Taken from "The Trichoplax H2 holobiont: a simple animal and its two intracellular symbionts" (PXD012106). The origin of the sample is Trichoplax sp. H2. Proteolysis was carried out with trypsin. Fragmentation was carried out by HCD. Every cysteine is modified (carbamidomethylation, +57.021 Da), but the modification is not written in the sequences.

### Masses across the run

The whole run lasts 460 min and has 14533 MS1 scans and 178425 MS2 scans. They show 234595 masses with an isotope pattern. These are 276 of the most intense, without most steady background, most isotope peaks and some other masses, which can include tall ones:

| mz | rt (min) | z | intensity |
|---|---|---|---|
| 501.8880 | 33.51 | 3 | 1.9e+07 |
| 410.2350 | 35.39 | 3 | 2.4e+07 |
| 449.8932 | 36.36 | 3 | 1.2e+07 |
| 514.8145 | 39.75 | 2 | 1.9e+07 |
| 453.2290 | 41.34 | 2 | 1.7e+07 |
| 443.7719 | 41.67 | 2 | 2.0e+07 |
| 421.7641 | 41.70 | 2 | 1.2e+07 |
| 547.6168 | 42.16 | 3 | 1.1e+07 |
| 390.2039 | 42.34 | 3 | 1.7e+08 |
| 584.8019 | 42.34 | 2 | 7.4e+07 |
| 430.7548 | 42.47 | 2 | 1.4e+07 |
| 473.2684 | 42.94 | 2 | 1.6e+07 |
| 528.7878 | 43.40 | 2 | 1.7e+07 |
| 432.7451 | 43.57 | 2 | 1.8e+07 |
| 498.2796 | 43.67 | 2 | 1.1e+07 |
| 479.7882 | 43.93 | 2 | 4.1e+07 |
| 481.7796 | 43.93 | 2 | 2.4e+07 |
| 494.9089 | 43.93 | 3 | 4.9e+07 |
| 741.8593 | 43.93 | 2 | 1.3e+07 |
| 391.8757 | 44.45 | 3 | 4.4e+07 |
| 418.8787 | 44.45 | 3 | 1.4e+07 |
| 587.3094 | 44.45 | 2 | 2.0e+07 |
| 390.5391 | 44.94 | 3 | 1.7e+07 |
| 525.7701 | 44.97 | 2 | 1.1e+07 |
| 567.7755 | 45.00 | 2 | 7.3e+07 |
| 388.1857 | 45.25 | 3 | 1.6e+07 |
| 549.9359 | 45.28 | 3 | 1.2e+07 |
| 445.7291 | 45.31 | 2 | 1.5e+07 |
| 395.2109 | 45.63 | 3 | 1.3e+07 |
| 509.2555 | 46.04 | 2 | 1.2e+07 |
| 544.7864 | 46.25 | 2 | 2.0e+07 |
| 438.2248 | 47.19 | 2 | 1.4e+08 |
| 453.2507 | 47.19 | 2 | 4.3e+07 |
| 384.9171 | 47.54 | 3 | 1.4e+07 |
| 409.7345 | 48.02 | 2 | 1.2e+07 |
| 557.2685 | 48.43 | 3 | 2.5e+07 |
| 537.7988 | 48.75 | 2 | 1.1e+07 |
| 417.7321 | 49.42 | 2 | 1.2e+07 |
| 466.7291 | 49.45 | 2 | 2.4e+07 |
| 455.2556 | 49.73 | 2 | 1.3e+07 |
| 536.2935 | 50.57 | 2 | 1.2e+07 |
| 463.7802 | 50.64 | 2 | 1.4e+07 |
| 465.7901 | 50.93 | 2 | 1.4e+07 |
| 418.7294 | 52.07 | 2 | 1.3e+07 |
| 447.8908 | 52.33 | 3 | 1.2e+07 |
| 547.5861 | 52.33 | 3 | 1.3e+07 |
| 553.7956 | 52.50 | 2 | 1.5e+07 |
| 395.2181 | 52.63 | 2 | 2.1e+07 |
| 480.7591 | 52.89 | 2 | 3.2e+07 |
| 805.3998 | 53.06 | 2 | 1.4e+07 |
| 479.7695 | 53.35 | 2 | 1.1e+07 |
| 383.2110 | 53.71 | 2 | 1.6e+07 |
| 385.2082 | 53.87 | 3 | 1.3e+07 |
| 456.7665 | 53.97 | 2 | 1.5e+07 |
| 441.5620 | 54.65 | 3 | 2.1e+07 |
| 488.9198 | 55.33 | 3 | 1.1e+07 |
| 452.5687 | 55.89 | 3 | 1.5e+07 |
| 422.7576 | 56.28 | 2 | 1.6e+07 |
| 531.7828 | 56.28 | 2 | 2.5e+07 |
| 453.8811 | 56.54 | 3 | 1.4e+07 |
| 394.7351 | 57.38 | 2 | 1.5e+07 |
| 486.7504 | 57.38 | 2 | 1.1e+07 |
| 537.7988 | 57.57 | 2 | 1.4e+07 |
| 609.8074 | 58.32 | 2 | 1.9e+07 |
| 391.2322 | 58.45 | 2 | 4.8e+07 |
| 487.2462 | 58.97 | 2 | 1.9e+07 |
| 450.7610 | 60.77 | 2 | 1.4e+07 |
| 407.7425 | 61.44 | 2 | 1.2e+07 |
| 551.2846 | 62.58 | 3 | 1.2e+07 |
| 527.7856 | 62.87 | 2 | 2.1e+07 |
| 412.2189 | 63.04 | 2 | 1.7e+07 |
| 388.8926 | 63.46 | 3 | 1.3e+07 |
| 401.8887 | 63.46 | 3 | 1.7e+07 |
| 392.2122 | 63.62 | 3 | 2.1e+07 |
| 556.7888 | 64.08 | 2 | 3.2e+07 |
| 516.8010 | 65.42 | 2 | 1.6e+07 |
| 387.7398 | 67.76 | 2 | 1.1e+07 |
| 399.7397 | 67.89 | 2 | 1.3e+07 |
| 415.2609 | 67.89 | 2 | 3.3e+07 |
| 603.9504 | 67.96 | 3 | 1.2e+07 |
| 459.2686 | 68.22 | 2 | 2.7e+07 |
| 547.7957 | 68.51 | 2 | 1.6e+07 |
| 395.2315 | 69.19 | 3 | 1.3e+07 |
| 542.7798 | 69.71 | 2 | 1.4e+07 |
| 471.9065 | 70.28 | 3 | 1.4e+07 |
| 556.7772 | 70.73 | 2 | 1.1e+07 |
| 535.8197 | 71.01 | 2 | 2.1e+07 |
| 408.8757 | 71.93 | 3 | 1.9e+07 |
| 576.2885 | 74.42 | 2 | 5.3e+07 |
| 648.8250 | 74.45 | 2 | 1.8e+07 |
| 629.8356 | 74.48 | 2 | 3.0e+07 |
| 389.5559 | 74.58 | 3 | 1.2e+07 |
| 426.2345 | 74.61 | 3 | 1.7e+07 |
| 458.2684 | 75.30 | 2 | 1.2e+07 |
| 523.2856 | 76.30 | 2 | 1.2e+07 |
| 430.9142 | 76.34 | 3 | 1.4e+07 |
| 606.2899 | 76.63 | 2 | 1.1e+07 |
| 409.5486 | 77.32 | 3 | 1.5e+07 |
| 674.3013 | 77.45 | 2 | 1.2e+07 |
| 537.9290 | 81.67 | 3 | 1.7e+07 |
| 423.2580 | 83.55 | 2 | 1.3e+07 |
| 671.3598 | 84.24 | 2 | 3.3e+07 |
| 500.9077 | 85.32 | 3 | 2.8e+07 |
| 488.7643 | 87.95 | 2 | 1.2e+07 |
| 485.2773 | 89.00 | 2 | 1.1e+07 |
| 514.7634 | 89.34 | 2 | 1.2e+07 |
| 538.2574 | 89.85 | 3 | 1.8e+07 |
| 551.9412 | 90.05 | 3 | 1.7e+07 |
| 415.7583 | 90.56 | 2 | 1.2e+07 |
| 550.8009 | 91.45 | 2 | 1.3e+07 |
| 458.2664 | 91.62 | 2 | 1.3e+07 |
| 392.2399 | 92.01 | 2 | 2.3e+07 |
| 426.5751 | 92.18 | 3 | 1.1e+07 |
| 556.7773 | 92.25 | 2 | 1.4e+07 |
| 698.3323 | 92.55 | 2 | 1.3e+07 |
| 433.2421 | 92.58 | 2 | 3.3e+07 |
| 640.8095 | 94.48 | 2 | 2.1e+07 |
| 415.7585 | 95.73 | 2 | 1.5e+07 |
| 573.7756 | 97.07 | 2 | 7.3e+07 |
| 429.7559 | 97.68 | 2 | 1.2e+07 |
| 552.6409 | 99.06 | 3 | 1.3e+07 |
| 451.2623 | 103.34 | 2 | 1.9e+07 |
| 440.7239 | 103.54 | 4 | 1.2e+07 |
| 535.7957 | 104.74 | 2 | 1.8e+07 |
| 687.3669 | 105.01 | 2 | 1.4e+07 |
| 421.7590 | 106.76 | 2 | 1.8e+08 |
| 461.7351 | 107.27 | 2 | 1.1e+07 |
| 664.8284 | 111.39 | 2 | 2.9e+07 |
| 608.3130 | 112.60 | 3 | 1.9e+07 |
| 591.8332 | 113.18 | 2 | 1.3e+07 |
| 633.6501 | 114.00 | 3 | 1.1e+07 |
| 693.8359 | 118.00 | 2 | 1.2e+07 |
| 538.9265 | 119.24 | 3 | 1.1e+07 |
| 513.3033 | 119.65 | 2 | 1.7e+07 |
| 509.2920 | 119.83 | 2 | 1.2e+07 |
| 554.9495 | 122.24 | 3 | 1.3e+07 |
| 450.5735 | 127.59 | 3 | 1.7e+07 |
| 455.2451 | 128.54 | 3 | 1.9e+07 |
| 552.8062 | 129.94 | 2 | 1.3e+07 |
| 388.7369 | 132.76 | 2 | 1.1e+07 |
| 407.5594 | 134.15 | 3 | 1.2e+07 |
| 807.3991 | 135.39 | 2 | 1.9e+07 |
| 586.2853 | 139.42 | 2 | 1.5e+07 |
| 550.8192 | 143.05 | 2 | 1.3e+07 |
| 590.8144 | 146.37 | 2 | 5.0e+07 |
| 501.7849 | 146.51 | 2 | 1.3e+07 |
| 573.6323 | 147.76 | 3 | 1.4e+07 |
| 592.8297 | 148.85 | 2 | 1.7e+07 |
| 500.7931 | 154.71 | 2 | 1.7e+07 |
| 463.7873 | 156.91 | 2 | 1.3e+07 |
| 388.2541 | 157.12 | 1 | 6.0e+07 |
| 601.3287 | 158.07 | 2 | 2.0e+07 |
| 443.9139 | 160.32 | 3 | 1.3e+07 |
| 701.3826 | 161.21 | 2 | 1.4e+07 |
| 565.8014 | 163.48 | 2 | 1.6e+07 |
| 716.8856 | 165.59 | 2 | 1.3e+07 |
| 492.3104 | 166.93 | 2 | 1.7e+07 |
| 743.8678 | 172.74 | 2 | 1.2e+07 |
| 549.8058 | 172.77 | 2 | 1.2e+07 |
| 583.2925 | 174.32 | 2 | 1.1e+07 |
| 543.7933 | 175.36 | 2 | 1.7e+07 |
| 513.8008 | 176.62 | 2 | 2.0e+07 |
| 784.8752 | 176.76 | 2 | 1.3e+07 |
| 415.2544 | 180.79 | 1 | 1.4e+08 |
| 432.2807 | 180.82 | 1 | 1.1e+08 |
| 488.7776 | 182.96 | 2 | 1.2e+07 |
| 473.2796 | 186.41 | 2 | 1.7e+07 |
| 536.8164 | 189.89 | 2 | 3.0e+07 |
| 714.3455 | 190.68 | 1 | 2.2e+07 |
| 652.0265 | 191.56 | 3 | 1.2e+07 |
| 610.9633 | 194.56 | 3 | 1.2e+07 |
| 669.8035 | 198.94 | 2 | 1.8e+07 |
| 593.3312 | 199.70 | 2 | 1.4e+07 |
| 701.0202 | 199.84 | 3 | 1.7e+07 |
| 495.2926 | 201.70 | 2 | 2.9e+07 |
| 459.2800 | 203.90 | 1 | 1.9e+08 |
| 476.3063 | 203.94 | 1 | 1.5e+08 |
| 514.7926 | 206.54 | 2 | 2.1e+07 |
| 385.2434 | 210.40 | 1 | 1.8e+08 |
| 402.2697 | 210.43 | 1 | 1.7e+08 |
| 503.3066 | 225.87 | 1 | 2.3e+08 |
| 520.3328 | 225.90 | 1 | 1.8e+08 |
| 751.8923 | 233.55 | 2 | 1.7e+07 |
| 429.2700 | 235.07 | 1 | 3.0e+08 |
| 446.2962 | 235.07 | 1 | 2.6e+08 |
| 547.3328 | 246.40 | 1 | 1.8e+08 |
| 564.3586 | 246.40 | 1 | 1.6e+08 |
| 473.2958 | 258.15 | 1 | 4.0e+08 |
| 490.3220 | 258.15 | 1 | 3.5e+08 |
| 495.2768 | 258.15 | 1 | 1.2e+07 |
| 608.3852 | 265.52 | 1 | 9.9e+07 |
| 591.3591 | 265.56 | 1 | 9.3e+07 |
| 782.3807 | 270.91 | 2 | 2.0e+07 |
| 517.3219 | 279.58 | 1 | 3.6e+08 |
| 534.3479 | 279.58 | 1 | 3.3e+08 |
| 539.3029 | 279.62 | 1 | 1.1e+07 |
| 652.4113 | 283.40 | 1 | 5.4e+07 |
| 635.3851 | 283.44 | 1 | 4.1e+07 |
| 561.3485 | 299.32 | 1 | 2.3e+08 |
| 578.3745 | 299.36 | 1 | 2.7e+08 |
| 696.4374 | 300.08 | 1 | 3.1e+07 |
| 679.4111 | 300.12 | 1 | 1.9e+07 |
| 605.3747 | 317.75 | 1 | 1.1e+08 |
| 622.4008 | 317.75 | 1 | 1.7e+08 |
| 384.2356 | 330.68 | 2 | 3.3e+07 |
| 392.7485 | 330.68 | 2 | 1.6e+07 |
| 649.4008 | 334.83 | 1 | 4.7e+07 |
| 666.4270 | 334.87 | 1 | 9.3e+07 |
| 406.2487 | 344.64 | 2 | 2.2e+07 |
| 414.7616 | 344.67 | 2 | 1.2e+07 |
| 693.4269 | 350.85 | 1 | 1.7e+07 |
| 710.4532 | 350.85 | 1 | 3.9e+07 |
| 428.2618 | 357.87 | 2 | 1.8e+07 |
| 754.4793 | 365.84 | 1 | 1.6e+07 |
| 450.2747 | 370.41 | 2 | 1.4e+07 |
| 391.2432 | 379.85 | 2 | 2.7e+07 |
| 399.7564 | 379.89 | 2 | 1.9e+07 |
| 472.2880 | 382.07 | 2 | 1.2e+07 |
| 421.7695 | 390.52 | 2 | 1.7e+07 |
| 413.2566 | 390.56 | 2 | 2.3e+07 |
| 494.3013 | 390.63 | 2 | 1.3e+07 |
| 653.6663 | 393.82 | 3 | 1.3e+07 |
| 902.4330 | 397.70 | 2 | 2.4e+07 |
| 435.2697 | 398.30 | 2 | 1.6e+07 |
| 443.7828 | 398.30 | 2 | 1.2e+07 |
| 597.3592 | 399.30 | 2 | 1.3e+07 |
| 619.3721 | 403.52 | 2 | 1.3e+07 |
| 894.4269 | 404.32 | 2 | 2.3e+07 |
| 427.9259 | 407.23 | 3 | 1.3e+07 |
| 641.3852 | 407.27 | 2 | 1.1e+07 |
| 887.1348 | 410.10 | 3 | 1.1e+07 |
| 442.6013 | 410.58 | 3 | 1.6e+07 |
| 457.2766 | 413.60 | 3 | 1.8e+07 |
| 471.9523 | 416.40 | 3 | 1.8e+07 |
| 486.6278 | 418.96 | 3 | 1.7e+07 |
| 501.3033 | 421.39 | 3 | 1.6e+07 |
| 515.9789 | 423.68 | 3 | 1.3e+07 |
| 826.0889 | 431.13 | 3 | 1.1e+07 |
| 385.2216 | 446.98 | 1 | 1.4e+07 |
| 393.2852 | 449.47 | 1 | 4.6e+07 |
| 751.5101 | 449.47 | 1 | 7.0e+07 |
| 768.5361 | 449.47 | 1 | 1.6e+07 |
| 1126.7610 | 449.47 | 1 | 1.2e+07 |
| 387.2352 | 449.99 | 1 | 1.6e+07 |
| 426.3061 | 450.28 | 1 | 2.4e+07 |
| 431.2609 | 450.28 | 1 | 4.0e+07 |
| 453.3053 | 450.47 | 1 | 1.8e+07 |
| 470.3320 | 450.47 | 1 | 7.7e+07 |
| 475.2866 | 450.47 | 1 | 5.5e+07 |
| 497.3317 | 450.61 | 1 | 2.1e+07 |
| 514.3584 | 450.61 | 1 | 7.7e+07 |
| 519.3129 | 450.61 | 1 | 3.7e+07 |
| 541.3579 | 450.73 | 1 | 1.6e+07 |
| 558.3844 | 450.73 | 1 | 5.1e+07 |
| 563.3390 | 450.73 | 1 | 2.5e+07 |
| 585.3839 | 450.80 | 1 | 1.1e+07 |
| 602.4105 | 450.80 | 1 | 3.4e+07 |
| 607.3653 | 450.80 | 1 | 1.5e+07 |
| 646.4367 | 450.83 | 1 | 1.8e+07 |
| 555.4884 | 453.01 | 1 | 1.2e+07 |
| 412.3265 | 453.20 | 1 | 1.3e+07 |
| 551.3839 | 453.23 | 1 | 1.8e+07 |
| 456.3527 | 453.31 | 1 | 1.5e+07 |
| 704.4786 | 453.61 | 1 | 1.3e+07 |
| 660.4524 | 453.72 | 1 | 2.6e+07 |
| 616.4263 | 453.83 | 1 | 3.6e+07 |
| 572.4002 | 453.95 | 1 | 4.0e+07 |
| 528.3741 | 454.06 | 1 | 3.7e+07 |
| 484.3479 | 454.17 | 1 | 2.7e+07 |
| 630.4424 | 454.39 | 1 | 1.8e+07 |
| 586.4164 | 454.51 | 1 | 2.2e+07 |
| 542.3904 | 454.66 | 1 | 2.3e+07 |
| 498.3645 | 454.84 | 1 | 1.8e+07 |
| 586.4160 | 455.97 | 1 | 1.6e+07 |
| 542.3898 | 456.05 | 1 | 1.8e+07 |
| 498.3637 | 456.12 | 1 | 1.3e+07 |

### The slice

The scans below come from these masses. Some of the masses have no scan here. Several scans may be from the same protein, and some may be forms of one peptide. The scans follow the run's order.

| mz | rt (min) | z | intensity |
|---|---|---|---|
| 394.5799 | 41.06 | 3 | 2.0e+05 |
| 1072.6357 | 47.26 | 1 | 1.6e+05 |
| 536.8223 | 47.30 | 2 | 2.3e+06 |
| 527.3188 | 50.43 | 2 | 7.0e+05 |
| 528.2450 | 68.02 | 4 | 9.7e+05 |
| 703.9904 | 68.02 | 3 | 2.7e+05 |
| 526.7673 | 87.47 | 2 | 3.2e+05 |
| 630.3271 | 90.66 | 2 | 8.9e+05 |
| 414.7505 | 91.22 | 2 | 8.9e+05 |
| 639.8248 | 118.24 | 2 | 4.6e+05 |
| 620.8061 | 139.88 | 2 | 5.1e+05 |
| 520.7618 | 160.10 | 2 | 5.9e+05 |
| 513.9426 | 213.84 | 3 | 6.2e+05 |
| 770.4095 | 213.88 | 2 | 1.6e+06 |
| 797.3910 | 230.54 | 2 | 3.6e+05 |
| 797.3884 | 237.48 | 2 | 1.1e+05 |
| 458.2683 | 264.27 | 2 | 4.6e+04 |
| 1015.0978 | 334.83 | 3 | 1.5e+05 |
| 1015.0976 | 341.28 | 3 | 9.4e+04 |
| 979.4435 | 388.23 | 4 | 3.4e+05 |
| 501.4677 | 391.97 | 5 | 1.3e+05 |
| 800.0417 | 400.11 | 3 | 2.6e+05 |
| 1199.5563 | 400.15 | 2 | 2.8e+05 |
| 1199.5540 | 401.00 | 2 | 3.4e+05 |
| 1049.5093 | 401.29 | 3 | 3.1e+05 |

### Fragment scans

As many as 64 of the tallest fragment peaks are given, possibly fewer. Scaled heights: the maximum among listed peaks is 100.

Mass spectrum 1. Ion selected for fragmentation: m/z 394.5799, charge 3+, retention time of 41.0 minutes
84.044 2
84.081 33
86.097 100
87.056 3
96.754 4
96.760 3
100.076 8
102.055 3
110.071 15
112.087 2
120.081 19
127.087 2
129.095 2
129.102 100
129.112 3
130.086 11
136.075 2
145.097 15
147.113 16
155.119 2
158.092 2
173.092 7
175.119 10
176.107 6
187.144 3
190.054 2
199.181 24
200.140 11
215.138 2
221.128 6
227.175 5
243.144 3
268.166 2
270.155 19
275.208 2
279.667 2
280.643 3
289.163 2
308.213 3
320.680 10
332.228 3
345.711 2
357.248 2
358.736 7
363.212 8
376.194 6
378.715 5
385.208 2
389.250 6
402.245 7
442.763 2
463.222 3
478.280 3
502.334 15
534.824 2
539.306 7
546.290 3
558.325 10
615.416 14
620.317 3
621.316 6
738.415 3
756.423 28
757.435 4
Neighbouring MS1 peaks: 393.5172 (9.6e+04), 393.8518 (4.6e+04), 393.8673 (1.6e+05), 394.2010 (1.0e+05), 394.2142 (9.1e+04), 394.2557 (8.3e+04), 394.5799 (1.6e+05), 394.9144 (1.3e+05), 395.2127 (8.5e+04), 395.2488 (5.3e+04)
Identified fragments: 129.102 = y1-H2O; 86.097 = imm(L/I); 84.081 = imm(K-NH3); 756.423 = y7; 199.181 = a2; 147.113 = y1; 130.086 = y1-NH3; 558.325 = y5; 227.175 = b2; 378.715 = y7(2+); 478.280 = y9(2+); 332.228 = y3; 738.415 = y7-H2O; 102.055 = imm(E); 442.763 = y8(2+); 279.667 = y5(2+); 534.824 = y10(2+); 275.208 = y2; 84.044 = imm(E-H2O)
Best hit: LLAKPTPEGKK
Chance of being right: 0.99
Not ruled out: none
Protein: NADPH--cytochrome P450 reductase (TRIADDRAFT_63169, B3RJK4, Trichoplax adhaerens)

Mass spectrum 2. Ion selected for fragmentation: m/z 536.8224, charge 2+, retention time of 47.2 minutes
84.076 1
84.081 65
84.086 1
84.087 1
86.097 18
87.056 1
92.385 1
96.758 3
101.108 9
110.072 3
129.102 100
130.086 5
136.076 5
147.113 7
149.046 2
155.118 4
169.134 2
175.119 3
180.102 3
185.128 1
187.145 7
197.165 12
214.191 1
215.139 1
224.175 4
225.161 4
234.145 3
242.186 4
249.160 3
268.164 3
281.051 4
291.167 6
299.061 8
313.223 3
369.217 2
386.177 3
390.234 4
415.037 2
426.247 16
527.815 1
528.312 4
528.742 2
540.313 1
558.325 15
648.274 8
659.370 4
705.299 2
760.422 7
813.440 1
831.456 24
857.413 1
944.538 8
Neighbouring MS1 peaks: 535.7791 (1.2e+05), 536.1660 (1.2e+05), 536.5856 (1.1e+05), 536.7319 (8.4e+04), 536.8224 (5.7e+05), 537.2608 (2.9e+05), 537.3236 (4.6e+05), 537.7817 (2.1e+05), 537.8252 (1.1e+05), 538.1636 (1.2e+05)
Identified fragments: 129.102 = y1-H2O; 84.081 = imm(K-NH3); 831.456 = y9; 86.097 = imm(L/I); 558.325 = y6; 101.108 = a1; 944.538 = y10; 760.422 = y8; 147.113 = y1; 291.167 = y3; 130.086 = y1-NH3; 659.370 = y7; 224.175 = b2-H2O; 528.312 = parent-NH3(2+); 390.234 = y4; 225.161 = b2-NH3; 242.186 = b2; 234.145 = y2; 249.160 = b5-H2O(2+); 268.164 = internal PAV; 313.223 = b3; 527.815 = parent-H2O(2+); 813.440 = y9-H2O; 214.191 = a2; 540.313 = y6-H2O
Best hit: KIATTPAVGSK
Chance of being right: 0.99
Not ruled out: none
Protein: Hyaluronan/mRNA-binding protein domain-containing protein (TRIADDRAFT_59408, B3S4Z8, Trichoplax adhaerens)

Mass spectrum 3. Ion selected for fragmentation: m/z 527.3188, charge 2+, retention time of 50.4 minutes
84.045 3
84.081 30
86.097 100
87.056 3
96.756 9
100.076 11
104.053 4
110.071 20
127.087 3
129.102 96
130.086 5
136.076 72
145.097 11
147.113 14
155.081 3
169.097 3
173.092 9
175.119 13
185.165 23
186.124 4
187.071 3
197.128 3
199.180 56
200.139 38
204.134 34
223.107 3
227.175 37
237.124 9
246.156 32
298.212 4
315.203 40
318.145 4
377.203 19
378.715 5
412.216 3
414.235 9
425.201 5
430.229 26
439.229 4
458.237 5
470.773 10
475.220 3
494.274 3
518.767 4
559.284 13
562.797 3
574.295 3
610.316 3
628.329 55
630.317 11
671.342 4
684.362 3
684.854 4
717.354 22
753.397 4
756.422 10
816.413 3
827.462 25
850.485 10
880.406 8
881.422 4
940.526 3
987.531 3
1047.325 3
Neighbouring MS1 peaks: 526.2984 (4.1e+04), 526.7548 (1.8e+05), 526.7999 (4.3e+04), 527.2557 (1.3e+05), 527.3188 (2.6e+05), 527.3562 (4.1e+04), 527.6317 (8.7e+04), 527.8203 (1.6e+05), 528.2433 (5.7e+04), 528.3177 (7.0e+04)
Against scan 1, this peptide measures about 128.09 Da lighter. The peaks in common include that scan's b2 and y1. Shifted by that mass, divided by the ion's charge: scan 1's y3 to 204.134 (y2 here), y5 to 430.229 (y4 here), y7 to 628.329 (y6 here), y8(2+) to 378.715 (y7(2+) here), y9(2+) to 414.235 (y8(2+) here).
Identified fragments: 86.097 = imm(L/I); 129.102 = y1-H2O; 199.180 = a2; 628.329 = y6; 200.139 = internal AK; 227.175 = b2; 204.134 = y2; 84.081 = imm(K-NH3); 430.229 = y4; 827.462 = y8; 147.113 = y1; 470.773 = y9(2+); 756.422 = y7; 414.235 = y8(2+); 425.201 = internal PTPE; 378.715 = y7(2+); 130.086 = y1-NH3; 298.212 = b3; 186.124 = y2-H2O; 610.316 = y6-H2O; 84.045 = imm(E-H2O); 412.216 = y4-H2O; 187.071 = internal EG
Best hit: LLAKPTPEGK
Chance of being right: 0.99
Not ruled out: none
Protein: NADPH--cytochrome P450 reductase (TRIADDRAFT_63169, B3RJK4, Trichoplax adhaerens)
Further peaks fit a co-eluting peptide: ATYSATPDAR, 2+, precursor 526.75. Ions: 173.092 = b2; 175.119 = y1; 246.156 = y2; 458.237 = y4; 559.284 = y5; 630.317 = y6; 717.354 = y7

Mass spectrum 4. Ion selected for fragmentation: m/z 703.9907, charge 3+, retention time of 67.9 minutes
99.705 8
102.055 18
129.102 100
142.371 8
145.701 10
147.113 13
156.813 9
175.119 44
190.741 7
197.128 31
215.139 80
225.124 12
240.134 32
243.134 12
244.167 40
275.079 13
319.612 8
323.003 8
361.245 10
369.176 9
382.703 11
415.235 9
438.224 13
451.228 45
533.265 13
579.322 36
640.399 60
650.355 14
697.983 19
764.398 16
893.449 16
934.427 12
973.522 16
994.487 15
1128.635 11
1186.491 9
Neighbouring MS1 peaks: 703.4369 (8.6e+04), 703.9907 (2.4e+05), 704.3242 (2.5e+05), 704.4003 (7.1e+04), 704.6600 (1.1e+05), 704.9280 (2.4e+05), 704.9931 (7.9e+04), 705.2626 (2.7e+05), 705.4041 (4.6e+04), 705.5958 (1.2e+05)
Identified fragments: 215.139 = a2; 451.228 = y3; 175.119 = y1; 579.322 = y4; 697.983 = parent-H2O(3+); 102.055 = a1; 764.398 = y6; 893.449 = y7; 994.487 = y8; 650.355 = y5; 533.265 = y9(2+); 438.224 = y7-H2O(2+); 934.427 = y16(2+); 243.134 = b2; 225.124 = b2-H2O; 382.703 = y6(2+)
Best hit: ELEKEEGDDATENAKFER
Chance of being right: 0.99
Not ruled out: none
Protein: Hyaluronan/mRNA-binding protein domain-containing protein (TRIADDRAFT_59408, B3S4Z8, Trichoplax adhaerens)

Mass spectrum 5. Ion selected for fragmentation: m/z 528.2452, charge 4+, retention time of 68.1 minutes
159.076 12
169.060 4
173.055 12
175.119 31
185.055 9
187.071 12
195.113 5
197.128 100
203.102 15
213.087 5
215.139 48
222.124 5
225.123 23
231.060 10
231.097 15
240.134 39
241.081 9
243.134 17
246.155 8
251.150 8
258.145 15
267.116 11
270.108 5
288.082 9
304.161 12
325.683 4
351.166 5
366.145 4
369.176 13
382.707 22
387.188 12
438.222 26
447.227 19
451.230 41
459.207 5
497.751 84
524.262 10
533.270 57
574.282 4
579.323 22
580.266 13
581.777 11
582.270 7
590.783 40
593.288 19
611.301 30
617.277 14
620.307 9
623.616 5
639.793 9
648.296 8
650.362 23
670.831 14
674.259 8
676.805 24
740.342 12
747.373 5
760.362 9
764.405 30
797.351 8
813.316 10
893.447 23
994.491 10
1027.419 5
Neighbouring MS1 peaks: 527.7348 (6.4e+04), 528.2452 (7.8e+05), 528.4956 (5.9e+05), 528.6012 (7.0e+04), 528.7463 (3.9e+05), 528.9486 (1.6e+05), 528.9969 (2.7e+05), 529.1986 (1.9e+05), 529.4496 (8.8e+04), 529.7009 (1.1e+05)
The same neutral mass as scan 4, at another charge and at about the same time. The peaks in common include scan 4's y3, y4, y5, y6, y6(2+), y7, y8 and y9(2+).
Identified fragments: 497.751 = y8(2+); 533.270 = y9(2+); 215.139 = a2; 451.230 = y3; 590.783 = y10(2+); 240.134 = internal EK-H2O; 175.119 = y1; 611.301 = b5-H2O; 764.405 = y6; 438.222 = y7-H2O(2+); 676.805 = y12(2+); 893.447 = y7; 225.123 = b2-H2O; 650.362 = y5; 579.323 = y4; 382.707 = y6(2+); 447.227 = y7(2+); 243.134 = b2; 203.102 = internal TE-CO; 231.097 = internal TE; 258.145 = internal EK; 580.266 = y15(3+); 369.176 = internal EKE-H2O; 159.076 = internal EG-CO; 304.161 = y2; 173.055 = internal GD; 740.342 = b6-H2O; 187.071 = internal EG; 387.188 = internal EKE; 581.777 = y10-H2O(2+); 524.262 = y9-H2O(2+); 231.060 = internal DD; 994.491 = y8; 288.082 = internal GDD; 648.296 = y11(2+); 582.270 = y10-NH3(2+); 1027.419 = b9-H2O; 213.087 = internal TE-H2O; 747.373 = y6-NH3; 169.060 = internal EG-H2O; 325.683 = y5(2+)
Best hit: ELEKEEGDDATENAKFER
Chance of being right: 0.99
Not ruled out: none
Protein: Hyaluronan/mRNA-binding protein domain-containing protein (TRIADDRAFT_59408, B3S4Z8, Trichoplax adhaerens)

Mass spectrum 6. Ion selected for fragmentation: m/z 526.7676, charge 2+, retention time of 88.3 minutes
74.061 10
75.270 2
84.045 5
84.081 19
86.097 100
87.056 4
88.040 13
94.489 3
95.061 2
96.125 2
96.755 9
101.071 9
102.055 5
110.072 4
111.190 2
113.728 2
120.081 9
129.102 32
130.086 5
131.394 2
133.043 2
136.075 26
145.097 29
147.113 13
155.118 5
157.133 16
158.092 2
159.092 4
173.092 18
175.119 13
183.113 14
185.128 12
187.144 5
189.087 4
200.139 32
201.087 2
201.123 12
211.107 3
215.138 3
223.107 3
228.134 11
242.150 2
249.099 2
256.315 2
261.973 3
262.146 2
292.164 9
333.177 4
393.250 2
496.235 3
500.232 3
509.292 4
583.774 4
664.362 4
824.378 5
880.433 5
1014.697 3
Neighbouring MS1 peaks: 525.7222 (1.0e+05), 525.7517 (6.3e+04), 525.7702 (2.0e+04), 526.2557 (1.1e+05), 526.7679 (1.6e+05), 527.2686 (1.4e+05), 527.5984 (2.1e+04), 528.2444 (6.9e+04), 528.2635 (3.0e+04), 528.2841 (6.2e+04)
Identified fragments: 129.102 = y1-H2O; 145.097 = a2; 84.081 = imm(K-NH3); 173.092 = b2; 147.113 = y1; 74.061 = a1; 120.081 = imm(F); 84.045 = imm(E-H2O); 102.055 = imm(E); 880.433 = y8; 130.086 = y1-NH3; 664.362 = y6; 393.250 = y3
Best hit: TASEAEAFVK
Chance of being right: 0.60
Not ruled out: none
Protein: NADPH--cytochrome P450 reductase (TRIADDRAFT_63169, B3RJK4, Trichoplax adhaerens), if the peptide is right

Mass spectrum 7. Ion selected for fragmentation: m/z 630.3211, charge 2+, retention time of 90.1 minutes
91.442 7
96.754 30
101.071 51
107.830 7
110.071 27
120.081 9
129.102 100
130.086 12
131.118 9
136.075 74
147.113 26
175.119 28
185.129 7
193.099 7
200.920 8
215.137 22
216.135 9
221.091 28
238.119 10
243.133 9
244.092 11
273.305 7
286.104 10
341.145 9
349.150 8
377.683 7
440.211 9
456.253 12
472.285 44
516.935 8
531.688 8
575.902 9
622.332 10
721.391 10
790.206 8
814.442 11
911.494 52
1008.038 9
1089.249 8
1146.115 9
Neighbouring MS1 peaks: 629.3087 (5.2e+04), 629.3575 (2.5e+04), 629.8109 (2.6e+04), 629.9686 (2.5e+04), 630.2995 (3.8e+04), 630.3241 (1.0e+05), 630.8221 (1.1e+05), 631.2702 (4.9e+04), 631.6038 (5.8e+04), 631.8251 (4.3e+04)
Identified fragments: 136.075 = imm(Y); 911.494 = y8; 101.071 = imm(Q); 472.285 = y4; 175.119 = y1; 221.091 = b2; 456.253 = y8(2+); 814.442 = y7; 440.211 = internal PNEV; 341.145 = internal PNE; 349.150 = b3; 193.099 = a2
Best hit: YGQPNEVPVTR
Chance of being right: 0.75
Not ruled out: none
Protein: Tetraspanin (TRIADDRAFT_52149, B3RLW8, Trichoplax adhaerens), if the peptide is right

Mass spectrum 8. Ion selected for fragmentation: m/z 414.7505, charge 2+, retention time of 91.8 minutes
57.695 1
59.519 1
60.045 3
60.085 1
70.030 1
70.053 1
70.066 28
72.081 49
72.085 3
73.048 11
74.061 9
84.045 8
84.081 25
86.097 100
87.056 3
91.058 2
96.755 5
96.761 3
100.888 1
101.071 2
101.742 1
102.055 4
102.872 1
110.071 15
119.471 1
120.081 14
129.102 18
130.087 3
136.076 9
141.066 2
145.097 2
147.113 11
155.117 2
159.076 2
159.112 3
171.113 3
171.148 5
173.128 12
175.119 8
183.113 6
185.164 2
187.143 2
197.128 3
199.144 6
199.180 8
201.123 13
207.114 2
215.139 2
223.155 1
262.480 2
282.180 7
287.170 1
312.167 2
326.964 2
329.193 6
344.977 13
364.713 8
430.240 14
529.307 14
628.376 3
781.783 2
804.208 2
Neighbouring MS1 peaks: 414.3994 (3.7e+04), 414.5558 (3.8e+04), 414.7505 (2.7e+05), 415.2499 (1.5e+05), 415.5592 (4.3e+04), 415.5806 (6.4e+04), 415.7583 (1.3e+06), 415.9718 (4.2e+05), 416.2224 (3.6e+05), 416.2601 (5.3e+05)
Identified fragments: 86.097 = imm(L/I); 72.081 = imm(V); 70.066 = imm(P); 430.240 = y4; 529.307 = y5; 201.123 = b2; 173.128 = a2; 74.061 = imm(T); 175.119 = y1; 282.180 = b3-H2O; 329.193 = y3; 183.113 = b2-H2O; 199.144 = internal VV; 171.148 = internal VV-CO; 628.376 = y6; 60.045 = imm(S); 312.167 = y3-NH3
Best hit: LSVVTPGR
Chance of being right: 0.99
Not ruled out: none
Protein: NADPH--cytochrome P450 reductase (TRIADDRAFT_63169, B3RJK4, Trichoplax adhaerens)

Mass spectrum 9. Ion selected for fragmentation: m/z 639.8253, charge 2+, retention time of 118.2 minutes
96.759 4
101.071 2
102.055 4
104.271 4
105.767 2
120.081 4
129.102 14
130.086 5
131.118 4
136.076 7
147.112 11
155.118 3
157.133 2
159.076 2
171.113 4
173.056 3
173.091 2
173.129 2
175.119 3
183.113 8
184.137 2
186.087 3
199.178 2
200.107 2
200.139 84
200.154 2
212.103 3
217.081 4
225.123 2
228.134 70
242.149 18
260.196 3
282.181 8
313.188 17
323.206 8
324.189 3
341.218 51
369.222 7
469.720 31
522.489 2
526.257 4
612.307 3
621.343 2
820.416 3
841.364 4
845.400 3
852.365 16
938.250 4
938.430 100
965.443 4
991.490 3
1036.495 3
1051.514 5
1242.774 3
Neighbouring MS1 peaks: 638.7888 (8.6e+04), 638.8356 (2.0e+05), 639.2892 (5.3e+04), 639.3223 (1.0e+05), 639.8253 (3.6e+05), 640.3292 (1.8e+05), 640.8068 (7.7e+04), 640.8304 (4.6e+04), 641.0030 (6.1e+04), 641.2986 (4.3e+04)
Identified fragments: 938.430 = y8; 200.139 = a2; 228.134 = b2; 341.218 = b3; 469.720 = y8(2+); 323.206 = b3-H2O; 369.222 = y3; 1051.514 = y9; 526.257 = y9(2+); 102.055 = imm(E); 324.189 = b3-NH3; 212.103 = internal PN; 612.307 = y5; 175.119 = y1
Best hit: NLIPNDENPPR
Chance of being right: 0.99
Not ruled out: none
Protein: NADPH--cytochrome P450 reductase (TRIADDRAFT_63169, B3RJK4, Trichoplax adhaerens)

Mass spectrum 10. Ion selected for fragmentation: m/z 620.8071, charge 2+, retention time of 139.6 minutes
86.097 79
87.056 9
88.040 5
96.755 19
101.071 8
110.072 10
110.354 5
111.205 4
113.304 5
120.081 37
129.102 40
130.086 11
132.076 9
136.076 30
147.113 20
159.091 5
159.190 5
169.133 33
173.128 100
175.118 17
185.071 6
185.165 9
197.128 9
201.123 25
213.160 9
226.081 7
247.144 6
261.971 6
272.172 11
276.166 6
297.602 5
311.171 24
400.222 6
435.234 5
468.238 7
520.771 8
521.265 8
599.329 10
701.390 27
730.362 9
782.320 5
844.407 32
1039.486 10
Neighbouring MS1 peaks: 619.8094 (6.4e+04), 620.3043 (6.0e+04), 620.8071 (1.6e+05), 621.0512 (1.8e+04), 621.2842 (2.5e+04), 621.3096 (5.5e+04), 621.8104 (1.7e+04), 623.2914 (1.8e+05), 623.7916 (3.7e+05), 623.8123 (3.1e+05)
Identified fragments: 844.407 = y7; 175.118 = y1; 272.172 = y2; 599.329 = y5; 730.362 = y6; 87.056 = imm(N); 101.071 = imm(Q); 520.771 = y9(2+); 400.222 = y3
Best hit: (ac)-SAPVNMAQQPR
Chance of being right: 0.90
Not ruled out: none
Protein: Uncharacterized protein (TRIADDRAFT_64326, B3SA69, Trichoplax adhaerens)

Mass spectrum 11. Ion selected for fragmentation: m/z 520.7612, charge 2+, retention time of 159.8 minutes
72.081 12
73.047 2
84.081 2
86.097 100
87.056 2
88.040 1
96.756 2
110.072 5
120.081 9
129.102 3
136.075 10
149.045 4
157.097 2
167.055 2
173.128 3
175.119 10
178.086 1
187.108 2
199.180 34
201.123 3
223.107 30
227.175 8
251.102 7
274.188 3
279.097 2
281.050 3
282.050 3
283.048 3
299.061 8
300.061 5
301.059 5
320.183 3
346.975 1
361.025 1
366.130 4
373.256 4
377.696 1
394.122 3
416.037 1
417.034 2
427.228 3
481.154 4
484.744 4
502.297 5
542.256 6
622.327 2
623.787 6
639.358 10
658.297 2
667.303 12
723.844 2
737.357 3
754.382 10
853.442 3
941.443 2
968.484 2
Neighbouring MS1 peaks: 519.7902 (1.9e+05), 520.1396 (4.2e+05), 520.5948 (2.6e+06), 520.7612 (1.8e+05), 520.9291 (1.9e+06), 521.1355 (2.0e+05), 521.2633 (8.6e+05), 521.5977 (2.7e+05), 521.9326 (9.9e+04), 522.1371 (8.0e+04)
Identified fragments: 72.081 = imm(V); 175.119 = y1; 120.081 = imm(F); 737.357 = y6; 274.188 = y2; 129.102 = a2; 622.327 = y5; 941.443 = y8; 157.097 = b2; 87.056 = imm(N); 88.040 = imm(D)
Best hit: VGFDSNFVR
Chance of being right: 0.90
Not ruled out: none
Protein: NADPH--cytochrome P450 reductase (TRIADDRAFT_63169, B3RJK4, Trichoplax adhaerens)
Further peaks fit a co-eluting peptide: ILSYDDVDHEVVR, 3+, precursor 520.59. Ions: 227.175 = b2; 373.256 = y3; 502.297 = y4; 639.358 = y5; 754.382 = y6; 968.484 = y8

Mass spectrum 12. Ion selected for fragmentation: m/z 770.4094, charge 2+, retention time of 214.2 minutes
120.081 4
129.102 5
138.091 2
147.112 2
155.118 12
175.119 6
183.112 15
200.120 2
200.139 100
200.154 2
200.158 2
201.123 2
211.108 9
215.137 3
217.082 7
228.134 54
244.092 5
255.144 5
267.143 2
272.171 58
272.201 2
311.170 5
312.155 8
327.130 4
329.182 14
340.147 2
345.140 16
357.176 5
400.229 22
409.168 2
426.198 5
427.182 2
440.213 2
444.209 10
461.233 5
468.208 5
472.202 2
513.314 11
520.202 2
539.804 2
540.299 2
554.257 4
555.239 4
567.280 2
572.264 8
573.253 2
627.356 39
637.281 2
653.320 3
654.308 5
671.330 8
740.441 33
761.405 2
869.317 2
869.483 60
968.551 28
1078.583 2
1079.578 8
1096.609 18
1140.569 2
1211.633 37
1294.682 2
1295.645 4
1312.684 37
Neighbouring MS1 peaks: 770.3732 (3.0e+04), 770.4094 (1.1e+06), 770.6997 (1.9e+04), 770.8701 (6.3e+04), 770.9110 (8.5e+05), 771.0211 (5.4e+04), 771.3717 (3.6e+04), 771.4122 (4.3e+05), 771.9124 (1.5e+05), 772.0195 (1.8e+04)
Identified fragments: 200.139 = a2; 869.483 = y7; 272.171 = y2; 228.134 = b2; 627.356 = y5; 1312.684 = y11; 1211.633 = y10; 740.441 = y6; 968.551 = y8; 400.229 = y3; 1096.609 = y9; 345.140 = internal TDQ; 329.182 = b3; 513.314 = y4; 444.209 = b4; 211.108 = b2-NH3; 671.330 = b6; 312.155 = b3-NH3; 572.264 = b5; 1079.578 = y9-NH3; 217.082 = internal TD; 175.119 = y1; 426.198 = b4-H2O; 654.308 = b6-NH3; 244.092 = internal DQ; 311.170 = b3-H2O; 255.144 = y2-NH3; 357.176 = internal QVE; 555.239 = b5-NH3; 327.130 = internal TDQ-H2O; 554.257 = b5-H2O; 1295.645 = y11-NH3; 215.137 = internal LT; 653.320 = b6-H2O; 427.182 = b4-NH3; 539.804 = y9-H2O(2+); 472.202 = internal DQVE; 1294.682 = y11-H2O; 761.405 = parent-H2O(2+); 540.299 = y9-NH3(2+)
Best hit: NLTDQVEINLQPR
Chance of being right: 0.99
Not ruled out: none
Protein: Hyaluronan/mRNA-binding protein domain-containing protein (TRIADDRAFT_59408, B3S4Z8, Trichoplax adhaerens)

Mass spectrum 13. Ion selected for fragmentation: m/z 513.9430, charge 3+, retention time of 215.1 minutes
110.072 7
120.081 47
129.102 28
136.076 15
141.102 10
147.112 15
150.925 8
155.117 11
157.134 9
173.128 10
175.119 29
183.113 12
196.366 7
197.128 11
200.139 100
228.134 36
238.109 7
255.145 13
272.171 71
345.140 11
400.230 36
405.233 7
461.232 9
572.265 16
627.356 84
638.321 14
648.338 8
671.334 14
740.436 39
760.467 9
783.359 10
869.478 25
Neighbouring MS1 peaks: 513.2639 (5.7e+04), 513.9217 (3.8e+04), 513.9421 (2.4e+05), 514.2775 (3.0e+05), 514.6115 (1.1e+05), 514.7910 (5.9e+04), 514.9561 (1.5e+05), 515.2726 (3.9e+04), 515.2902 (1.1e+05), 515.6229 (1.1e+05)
Same neutral mass as scan 12, in a different charge state. Shared peaks include scan 12's b5, b6, y1, y2, y3, y5, y6 and y7.
Identified fragments: 200.139 = a2; 627.356 = y5; 272.171 = y2; 740.436 = y6; 228.134 = b2; 400.230 = y3; 175.119 = y1; 869.478 = y7; 572.265 = b5; 671.334 = b6; 255.145 = y2-NH3; 345.140 = internal TDQ; 783.359 = b7-NH3; 648.338 = y11-NH3(2+)
Best hit: NLTDQVEINLQPR
Chance of being right: 0.99
Not ruled out: none
Protein: Hyaluronan/mRNA-binding protein domain-containing protein (TRIADDRAFT_59408, B3S4Z8, Trichoplax adhaerens)

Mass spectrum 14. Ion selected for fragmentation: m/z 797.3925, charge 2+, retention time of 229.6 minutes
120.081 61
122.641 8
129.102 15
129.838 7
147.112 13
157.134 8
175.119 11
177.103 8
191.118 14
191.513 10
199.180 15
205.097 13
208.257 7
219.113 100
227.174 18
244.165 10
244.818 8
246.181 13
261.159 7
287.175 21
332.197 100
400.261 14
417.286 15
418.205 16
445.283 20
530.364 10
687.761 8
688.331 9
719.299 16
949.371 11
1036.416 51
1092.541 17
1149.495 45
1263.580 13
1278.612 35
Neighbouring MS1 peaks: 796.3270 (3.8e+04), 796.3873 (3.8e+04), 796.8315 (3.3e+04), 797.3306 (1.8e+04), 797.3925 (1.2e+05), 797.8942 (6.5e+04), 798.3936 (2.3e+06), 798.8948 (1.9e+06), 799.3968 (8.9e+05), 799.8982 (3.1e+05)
Identified fragments: 219.113 = b2; 332.197 = b3; 120.081 = imm(F); 1036.416 = y10; 1149.495 = y11; 445.283 = b4; 227.174 = internal LL; 719.299 = y7; 418.205 = y4; 417.286 = a4; 199.180 = internal LL-CO; 191.118 = a2; 175.119 = y1; 949.371 = y9; 688.331 = y13(2+)
Best hit: FALLLSTEGEDGGER
Chance of being right: 0.99
Not ruled out: none
Protein: Hyaluronan/mRNA-binding protein domain-containing protein (TRIADDRAFT_59408, B3S4Z8, Trichoplax adhaerens)

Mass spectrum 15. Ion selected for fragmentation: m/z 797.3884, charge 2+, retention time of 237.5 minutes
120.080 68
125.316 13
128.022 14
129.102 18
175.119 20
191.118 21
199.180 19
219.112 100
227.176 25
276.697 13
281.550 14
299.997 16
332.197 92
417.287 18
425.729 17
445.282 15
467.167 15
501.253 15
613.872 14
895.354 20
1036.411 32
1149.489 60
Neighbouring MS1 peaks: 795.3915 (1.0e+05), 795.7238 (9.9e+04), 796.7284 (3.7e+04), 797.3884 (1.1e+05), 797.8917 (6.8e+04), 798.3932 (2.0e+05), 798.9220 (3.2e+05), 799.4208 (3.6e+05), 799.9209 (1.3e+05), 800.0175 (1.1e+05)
The same precursor as scan 14, but 8 min later. Recurring here: scan 14's b2, b3, b4, y1, y10 and y11.
Identified fragments: 219.112 = b2; 332.197 = b3; 120.080 = imm(F); 1149.489 = y11; 1036.411 = y10; 227.176 = internal LL; 191.118 = a2; 175.119 = y1; 199.180 = internal LL-CO; 417.287 = a4; 445.282 = b4
Best hit: FALLLSTEGEDGGER
Chance of being right: 0.90
Not ruled out: none
Protein: Hyaluronan/mRNA-binding protein domain-containing protein (TRIADDRAFT_59408, B3S4Z8, Trichoplax adhaerens)

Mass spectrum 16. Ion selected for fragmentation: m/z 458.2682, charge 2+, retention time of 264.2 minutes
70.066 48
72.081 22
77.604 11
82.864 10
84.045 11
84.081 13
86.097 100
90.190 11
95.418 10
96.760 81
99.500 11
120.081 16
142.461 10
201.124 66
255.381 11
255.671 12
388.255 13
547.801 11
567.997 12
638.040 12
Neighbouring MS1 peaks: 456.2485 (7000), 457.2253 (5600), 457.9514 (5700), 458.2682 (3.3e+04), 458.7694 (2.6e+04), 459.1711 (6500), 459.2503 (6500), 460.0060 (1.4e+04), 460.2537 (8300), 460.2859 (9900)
Identified fragments: none made
Best hit: unidentified

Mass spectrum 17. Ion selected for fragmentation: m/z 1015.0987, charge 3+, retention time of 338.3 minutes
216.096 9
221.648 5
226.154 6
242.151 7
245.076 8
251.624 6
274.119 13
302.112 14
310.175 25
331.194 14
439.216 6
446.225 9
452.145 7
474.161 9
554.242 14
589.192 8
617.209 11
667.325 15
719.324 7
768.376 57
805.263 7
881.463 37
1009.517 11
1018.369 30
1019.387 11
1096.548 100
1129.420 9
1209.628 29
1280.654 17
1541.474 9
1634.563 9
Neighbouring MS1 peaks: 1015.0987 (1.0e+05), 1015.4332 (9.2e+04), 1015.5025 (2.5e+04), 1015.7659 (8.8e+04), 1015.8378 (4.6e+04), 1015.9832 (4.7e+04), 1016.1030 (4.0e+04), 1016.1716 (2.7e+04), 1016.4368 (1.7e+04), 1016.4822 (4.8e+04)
Identified fragments: 1096.548 = y9; 768.376 = y6; 881.463 = y7; 1018.369 = b9; 1209.628 = y10; 310.175 = y2; 1280.654 = y11; 667.325 = y5; 302.112 = b2; 554.242 = y4; 274.119 = a2; 1009.517 = y8; 474.161 = b4; 216.096 = internal SQ; 1634.563 = b14; 589.192 = b5; 245.076 = internal ED; 805.263 = b7; 439.216 = y3
Best hit: DWGDDSENVEDDQEEAISQLTLDEYK
Chance of being right: 0.99
Not ruled out: none
Protein: Hyaluronan/mRNA-binding protein domain-containing protein (TRIADDRAFT_59408, B3S4Z8, Trichoplax adhaerens)

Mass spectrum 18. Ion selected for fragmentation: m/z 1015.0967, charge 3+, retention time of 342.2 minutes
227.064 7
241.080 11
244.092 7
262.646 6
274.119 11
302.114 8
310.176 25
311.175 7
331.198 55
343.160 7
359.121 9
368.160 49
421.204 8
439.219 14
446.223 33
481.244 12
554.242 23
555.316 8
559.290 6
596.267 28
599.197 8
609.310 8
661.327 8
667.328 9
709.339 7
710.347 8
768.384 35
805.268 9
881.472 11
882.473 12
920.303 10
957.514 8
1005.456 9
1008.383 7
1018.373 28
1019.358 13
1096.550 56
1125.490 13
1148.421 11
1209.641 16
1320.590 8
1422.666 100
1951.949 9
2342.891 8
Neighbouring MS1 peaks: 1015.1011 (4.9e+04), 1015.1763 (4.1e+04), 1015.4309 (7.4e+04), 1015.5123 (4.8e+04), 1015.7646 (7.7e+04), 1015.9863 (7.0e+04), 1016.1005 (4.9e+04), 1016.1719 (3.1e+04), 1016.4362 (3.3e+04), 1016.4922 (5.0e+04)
Same precursor as scan 17, but 4 min later. The peaks in common include that scan's y2, y3, y4, y5, y6, y7, y9 and y10.
Identified fragments: 1096.550 = y9; 768.384 = y6; 1018.373 = b9; 310.176 = y2; 554.242 = y4; 1209.641 = y10; 439.219 = y3; 882.473 = y7+i; 881.472 = y7; 274.119 = a2; 667.328 = y5; 805.268 = b7; 359.121 = internal DDQ; 302.114 = b2; 421.204 = y3-H2O; 343.160 = internal ENV
Best hit: DWGDDSENVEDDQEEAISQLTLDEYK
Chance of being right: 0.90
Not ruled out: none
Protein: Hyaluronan/mRNA-binding protein domain-containing protein (TRIADDRAFT_59408, B3S4Z8, Trichoplax adhaerens)

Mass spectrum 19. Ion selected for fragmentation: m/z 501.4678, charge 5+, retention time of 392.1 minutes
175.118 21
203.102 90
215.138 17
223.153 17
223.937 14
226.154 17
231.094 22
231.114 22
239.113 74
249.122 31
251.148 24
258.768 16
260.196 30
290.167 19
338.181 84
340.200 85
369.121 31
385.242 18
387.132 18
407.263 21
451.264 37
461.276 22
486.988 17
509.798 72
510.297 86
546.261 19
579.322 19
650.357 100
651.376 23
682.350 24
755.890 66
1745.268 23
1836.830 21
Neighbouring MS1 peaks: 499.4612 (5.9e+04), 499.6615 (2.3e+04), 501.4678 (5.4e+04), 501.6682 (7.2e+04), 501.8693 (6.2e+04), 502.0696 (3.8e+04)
Identified fragments: 650.357 = b6; 510.297 = y8(2+)+i; 340.200 = y8(3+); 338.181 = b3; 239.113 = b2; 509.798 = y8(2+); 755.890 = y12(2+); 451.264 = b4; 249.122 = internal FT; 260.196 = y2; 682.350 = y11(2+); 231.114 = internal FT-H2O; 461.276 = y7(2+); 407.263 = y3; 290.167 = b5(2+); 579.322 = b5; 226.154 = internal PK; 215.138 = internal LT
Best hit: THVIQALTEFTEDPKEKEFLK
Chance of being right: 0.99
Not ruled out: none
Protein: NADPH--cytochrome P450 reductase (TRIADDRAFT_63169, B3RJK4, Trichoplax adhaerens)

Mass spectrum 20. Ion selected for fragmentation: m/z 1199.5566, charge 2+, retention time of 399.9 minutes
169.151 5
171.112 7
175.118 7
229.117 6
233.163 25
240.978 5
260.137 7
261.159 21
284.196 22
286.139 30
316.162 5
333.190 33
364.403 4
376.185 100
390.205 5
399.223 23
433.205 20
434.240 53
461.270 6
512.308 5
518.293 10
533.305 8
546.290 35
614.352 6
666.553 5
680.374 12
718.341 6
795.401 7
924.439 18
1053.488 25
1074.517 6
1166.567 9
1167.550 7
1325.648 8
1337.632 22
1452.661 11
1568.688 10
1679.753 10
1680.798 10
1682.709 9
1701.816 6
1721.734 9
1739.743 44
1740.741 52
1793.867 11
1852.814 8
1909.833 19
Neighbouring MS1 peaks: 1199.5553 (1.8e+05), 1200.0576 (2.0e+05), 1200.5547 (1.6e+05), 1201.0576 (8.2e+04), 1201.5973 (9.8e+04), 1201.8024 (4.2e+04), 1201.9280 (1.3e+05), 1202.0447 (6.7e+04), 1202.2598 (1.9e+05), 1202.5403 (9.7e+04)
Identified fragments: 376.185 = b3; 434.240 = y3; 1740.741 = y15+i; 1739.743 = y15; 546.290 = b5; 333.190 = y2; 286.139 = internal DLG; 233.163 = a2; 1053.488 = y8; 399.223 = internal DLGL; 284.196 = internal LGL; 1337.632 = y11; 261.159 = b2; 433.205 = internal FDLG; 1909.833 = y17; 924.439 = y7; 680.374 = y5; 1452.661 = y12; 518.293 = a5; 1166.567 = y9; 1682.709 = y14; 1721.734 = y15-H2O; 1852.814 = y16; 533.305 = y4; 795.401 = y6; 171.112 = internal LG; 229.117 = internal DL; 316.162 = y2-NH3
Best hit: IFDLGLGDDDGNIEEDFVTWK
Chance of being right: 0.99
Not ruled out: none
Protein: NADPH--cytochrome P450 reductase (TRIADDRAFT_63169, B3RJK4, Trichoplax adhaerens)

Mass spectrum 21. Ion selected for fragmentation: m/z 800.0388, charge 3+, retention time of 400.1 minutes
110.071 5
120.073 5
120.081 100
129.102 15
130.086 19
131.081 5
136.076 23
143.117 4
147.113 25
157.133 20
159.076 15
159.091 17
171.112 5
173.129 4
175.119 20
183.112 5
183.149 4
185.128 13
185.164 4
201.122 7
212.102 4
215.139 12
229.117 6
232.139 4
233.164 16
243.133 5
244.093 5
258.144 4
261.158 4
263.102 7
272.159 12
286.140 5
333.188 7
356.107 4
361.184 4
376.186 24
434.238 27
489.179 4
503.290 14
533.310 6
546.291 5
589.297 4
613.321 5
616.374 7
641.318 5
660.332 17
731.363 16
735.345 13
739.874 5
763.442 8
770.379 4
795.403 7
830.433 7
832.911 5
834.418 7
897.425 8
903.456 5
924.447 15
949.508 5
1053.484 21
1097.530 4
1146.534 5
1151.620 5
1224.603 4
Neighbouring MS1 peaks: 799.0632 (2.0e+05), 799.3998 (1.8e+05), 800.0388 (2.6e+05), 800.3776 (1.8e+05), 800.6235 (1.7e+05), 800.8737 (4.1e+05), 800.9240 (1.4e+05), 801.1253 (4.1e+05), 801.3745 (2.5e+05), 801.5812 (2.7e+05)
The same neutral mass as scan 20, in a different charge state and at about the same time. The peaks in common include scan 20's b3, b5, y2, y3, y4, y6, y7 and y8.
Identified fragments: 120.081 = imm(F); 434.238 = y3; 147.113 = y1; 376.186 = b3; 1053.484 = y8; 130.086 = y1-NH3; 159.091 = imm(W); 233.164 = a2; 924.447 = y7; 129.102 = y1-H2O; 215.139 = internal IE-CO; 333.188 = y2; 201.122 = internal VT; 795.403 = y6; 263.102 = internal FD; 229.117 = internal DL; 533.310 = y4; 286.140 = internal DLG; 243.133 = internal IE; 183.112 = internal VT-H2O; 546.291 = b5; 171.112 = internal LG; 261.158 = b2; 173.129 = internal VT-CO; 143.117 = internal LG-CO
Best hit: IFDLGLGDDDGNIEEDFVTWK
Chance of being right: 0.99
Not ruled out: none
Protein: NADPH--cytochrome P450 reductase (TRIADDRAFT_63169, B3RJK4, Trichoplax adhaerens)
Further peaks fit a co-eluting peptide: SAIVFDHVISVMDFVNCQSVK, 3+, precursor 799.06. Ions: 159.076 = b2; 272.159 = b3; 735.345 = y6; 770.379 = b7; 834.418 = y7

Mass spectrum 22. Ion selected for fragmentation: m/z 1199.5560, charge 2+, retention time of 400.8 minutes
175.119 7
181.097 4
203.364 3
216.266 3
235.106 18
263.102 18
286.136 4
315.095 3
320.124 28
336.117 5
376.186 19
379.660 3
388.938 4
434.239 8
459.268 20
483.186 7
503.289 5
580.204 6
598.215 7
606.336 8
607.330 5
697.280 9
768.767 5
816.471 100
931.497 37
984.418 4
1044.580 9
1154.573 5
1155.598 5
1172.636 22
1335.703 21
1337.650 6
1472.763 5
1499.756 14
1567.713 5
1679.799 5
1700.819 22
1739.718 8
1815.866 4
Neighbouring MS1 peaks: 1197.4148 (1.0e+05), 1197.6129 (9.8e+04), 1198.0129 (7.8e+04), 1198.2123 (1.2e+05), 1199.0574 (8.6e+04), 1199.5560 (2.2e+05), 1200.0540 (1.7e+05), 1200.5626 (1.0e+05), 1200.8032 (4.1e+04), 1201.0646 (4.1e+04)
Same precursor as scan 20. Recurring here: scan 20's b3, y3, y11 and y15.
Identified fragments: 376.186 = b3; 1739.718 = y15; 434.239 = y3; 1337.650 = y11; 1567.713 = y13
Best hit: IFDLGLGDDDGNIEEDFVTWK
Chance of being right: 0.90
Not ruled out: none
Protein: NADPH--cytochrome P450 reductase (TRIADDRAFT_63169, B3RJK4, Trichoplax adhaerens)
Further peaks fit a co-eluting peptide: DFGYDVSDYYQIDPLFGNLR, 2+, precursor 1199.06. Ions: 175.119 = y1; 263.102 = b2; 320.124 = b3; 459.268 = y4; 483.186 = b4; 598.215 = b5; 606.336 = y5; 697.280 = b6; 816.471 = y7; 931.497 = y8; 1044.580 = y9; 1172.636 = y10; 1335.703 = y11; 1700.819 = y14

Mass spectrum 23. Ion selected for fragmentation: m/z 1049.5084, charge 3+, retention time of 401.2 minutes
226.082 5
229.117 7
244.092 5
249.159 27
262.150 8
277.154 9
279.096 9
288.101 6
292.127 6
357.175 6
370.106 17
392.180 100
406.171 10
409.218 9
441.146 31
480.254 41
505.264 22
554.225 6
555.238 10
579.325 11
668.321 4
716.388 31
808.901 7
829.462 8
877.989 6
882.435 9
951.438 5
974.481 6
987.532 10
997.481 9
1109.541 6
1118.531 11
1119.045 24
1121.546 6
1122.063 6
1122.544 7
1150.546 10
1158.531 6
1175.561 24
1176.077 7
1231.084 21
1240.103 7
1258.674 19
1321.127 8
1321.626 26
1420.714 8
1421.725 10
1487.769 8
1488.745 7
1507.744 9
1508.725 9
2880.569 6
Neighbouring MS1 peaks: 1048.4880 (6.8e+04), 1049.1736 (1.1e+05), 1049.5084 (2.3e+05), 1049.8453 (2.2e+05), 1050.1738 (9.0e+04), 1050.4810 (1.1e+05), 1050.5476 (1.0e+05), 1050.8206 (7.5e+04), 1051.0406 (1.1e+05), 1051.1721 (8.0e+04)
Identified fragments: 392.180 = b3; 480.254 = y4; 716.388 = y6; 249.159 = internal YL-CO; 1321.626 = y23(2+)+i; 1175.561 = y21(2+); 505.264 = b4; 1231.084 = y22-NH3(2+); 1258.674 = y12; 579.325 = y5; 1118.531 = y20(2+); 987.532 = y9; 555.238 = internal DYLY; 406.171 = internal YQN; 277.154 = internal YL; 409.218 = y3; 882.435 = y16(2+); 997.481 = y18(2+); 279.096 = internal DY; 829.462 = y7; 1487.769 = y14; 262.150 = y2; 1321.127 = y23(2+); 229.117 = b2; 808.901 = y15(2+); 292.127 = internal YQ; 1109.541 = y20-H2O(2+); 357.175 = internal NEL; 226.082 = internal NE-H2O; 244.092 = internal NE; 668.321 = b5
Best hit: IDYLYQNELTEFENDGTLSALHVAFSR at M+1
Chance of being right: 0.95
Not ruled out: none
Protein: NADPH--cytochrome P450 reductase (TRIADDRAFT_63169, B3RJK4, Trichoplax adhaerens)

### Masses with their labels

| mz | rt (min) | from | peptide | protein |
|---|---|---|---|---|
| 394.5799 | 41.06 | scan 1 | LLAKPTPEGKK | NADPH--cytochrome P450 reductase (B3RJK4) |
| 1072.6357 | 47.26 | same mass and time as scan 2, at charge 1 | KIATTPAVGSK | Hyaluronan/mRNA-binding protein domain-containing protein (B3S4Z8) |
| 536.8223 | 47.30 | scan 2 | KIATTPAVGSK | Hyaluronan/mRNA-binding protein domain-containing protein (B3S4Z8) |
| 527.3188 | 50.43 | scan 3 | LLAKPTPEGK | NADPH--cytochrome P450 reductase (B3RJK4) |
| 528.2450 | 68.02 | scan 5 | ELEKEEGDDATENAKFER | Hyaluronan/mRNA-binding protein domain-containing protein (B3S4Z8) |
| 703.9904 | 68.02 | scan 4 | ELEKEEGDDATENAKFER | Hyaluronan/mRNA-binding protein domain-containing protein (B3S4Z8) |
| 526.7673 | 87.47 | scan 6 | TASEAEAFVK (uncertain) | NADPH--cytochrome P450 reductase (B3RJK4), if the peptide is right |
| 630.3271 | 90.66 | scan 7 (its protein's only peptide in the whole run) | YGQPNEVPVTR (uncertain) | Tetraspanin (B3RLW8), if the peptide is right (rests on one peptide) |
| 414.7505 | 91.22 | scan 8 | LSVVTPGR | NADPH--cytochrome P450 reductase (B3RJK4) |
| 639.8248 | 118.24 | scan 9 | NLIPNDENPPR | NADPH--cytochrome P450 reductase (B3RJK4) |
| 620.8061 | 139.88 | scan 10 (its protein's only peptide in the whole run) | (ac)-SAPVNMAQQPR | Uncharacterized protein (B3SA69) (rests on one peptide) |
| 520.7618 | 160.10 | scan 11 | VGFDSNFVR | NADPH--cytochrome P450 reductase (B3RJK4) |
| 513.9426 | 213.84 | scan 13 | NLTDQVEINLQPR | Hyaluronan/mRNA-binding protein domain-containing protein (B3S4Z8) |
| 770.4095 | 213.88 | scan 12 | NLTDQVEINLQPR | Hyaluronan/mRNA-binding protein domain-containing protein (B3S4Z8) |
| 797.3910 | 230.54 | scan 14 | FALLLSTEGEDGGER | Hyaluronan/mRNA-binding protein domain-containing protein (B3S4Z8) |
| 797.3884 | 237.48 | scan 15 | FALLLSTEGEDGGER | Hyaluronan/mRNA-binding protein domain-containing protein (B3S4Z8) |
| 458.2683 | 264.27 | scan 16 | unlabelled | - |
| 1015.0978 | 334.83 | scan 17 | DWGDDSENVEDDQEEAISQLTLDEYK | Hyaluronan/mRNA-binding protein domain-containing protein (B3S4Z8) |
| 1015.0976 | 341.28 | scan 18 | DWGDDSENVEDDQEEAISQLTLDEYK | Hyaluronan/mRNA-binding protein domain-containing protein (B3S4Z8) |
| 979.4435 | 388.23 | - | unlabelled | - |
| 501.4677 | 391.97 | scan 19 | THVIQALTEFTEDPKEKEFLK | NADPH--cytochrome P450 reductase (B3RJK4) |
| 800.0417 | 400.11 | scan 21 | IFDLGLGDDDGNIEEDFVTWK | NADPH--cytochrome P450 reductase (B3RJK4) |
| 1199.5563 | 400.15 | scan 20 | IFDLGLGDDDGNIEEDFVTWK | NADPH--cytochrome P450 reductase (B3RJK4) |
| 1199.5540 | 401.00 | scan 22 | IFDLGLGDDDGNIEEDFVTWK | NADPH--cytochrome P450 reductase (B3RJK4) |
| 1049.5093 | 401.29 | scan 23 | IDYLYQNELTEFENDGTLSALHVAFSR at M+1 | NADPH--cytochrome P450 reductase (B3RJK4) |

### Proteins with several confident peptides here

- Scans 1, 3, 8, 9, 11, 19, 20, 21, 22 and 23: 8 peptides of NADPH--cytochrome P450 reductase (TRIADDRAFT_63169, B3RJK4, Trichoplax adhaerens). These scans cover residues 47-63, 192-212, 375-406, 488-498 and 561-587 of its 667 residues. Scan 6 may belong here too.
- Scans 2, 4, 5, 12, 13, 14, 15, 17 and 18: 5 peptides of Hyaluronan/mRNA-binding protein domain-containing protein (TRIADDRAFT_59408, B3S4Z8, Trichoplax adhaerens). These scans cover residues 13-27, 40-50, 252-277, 308-325 and 339-351 of its 407 residues.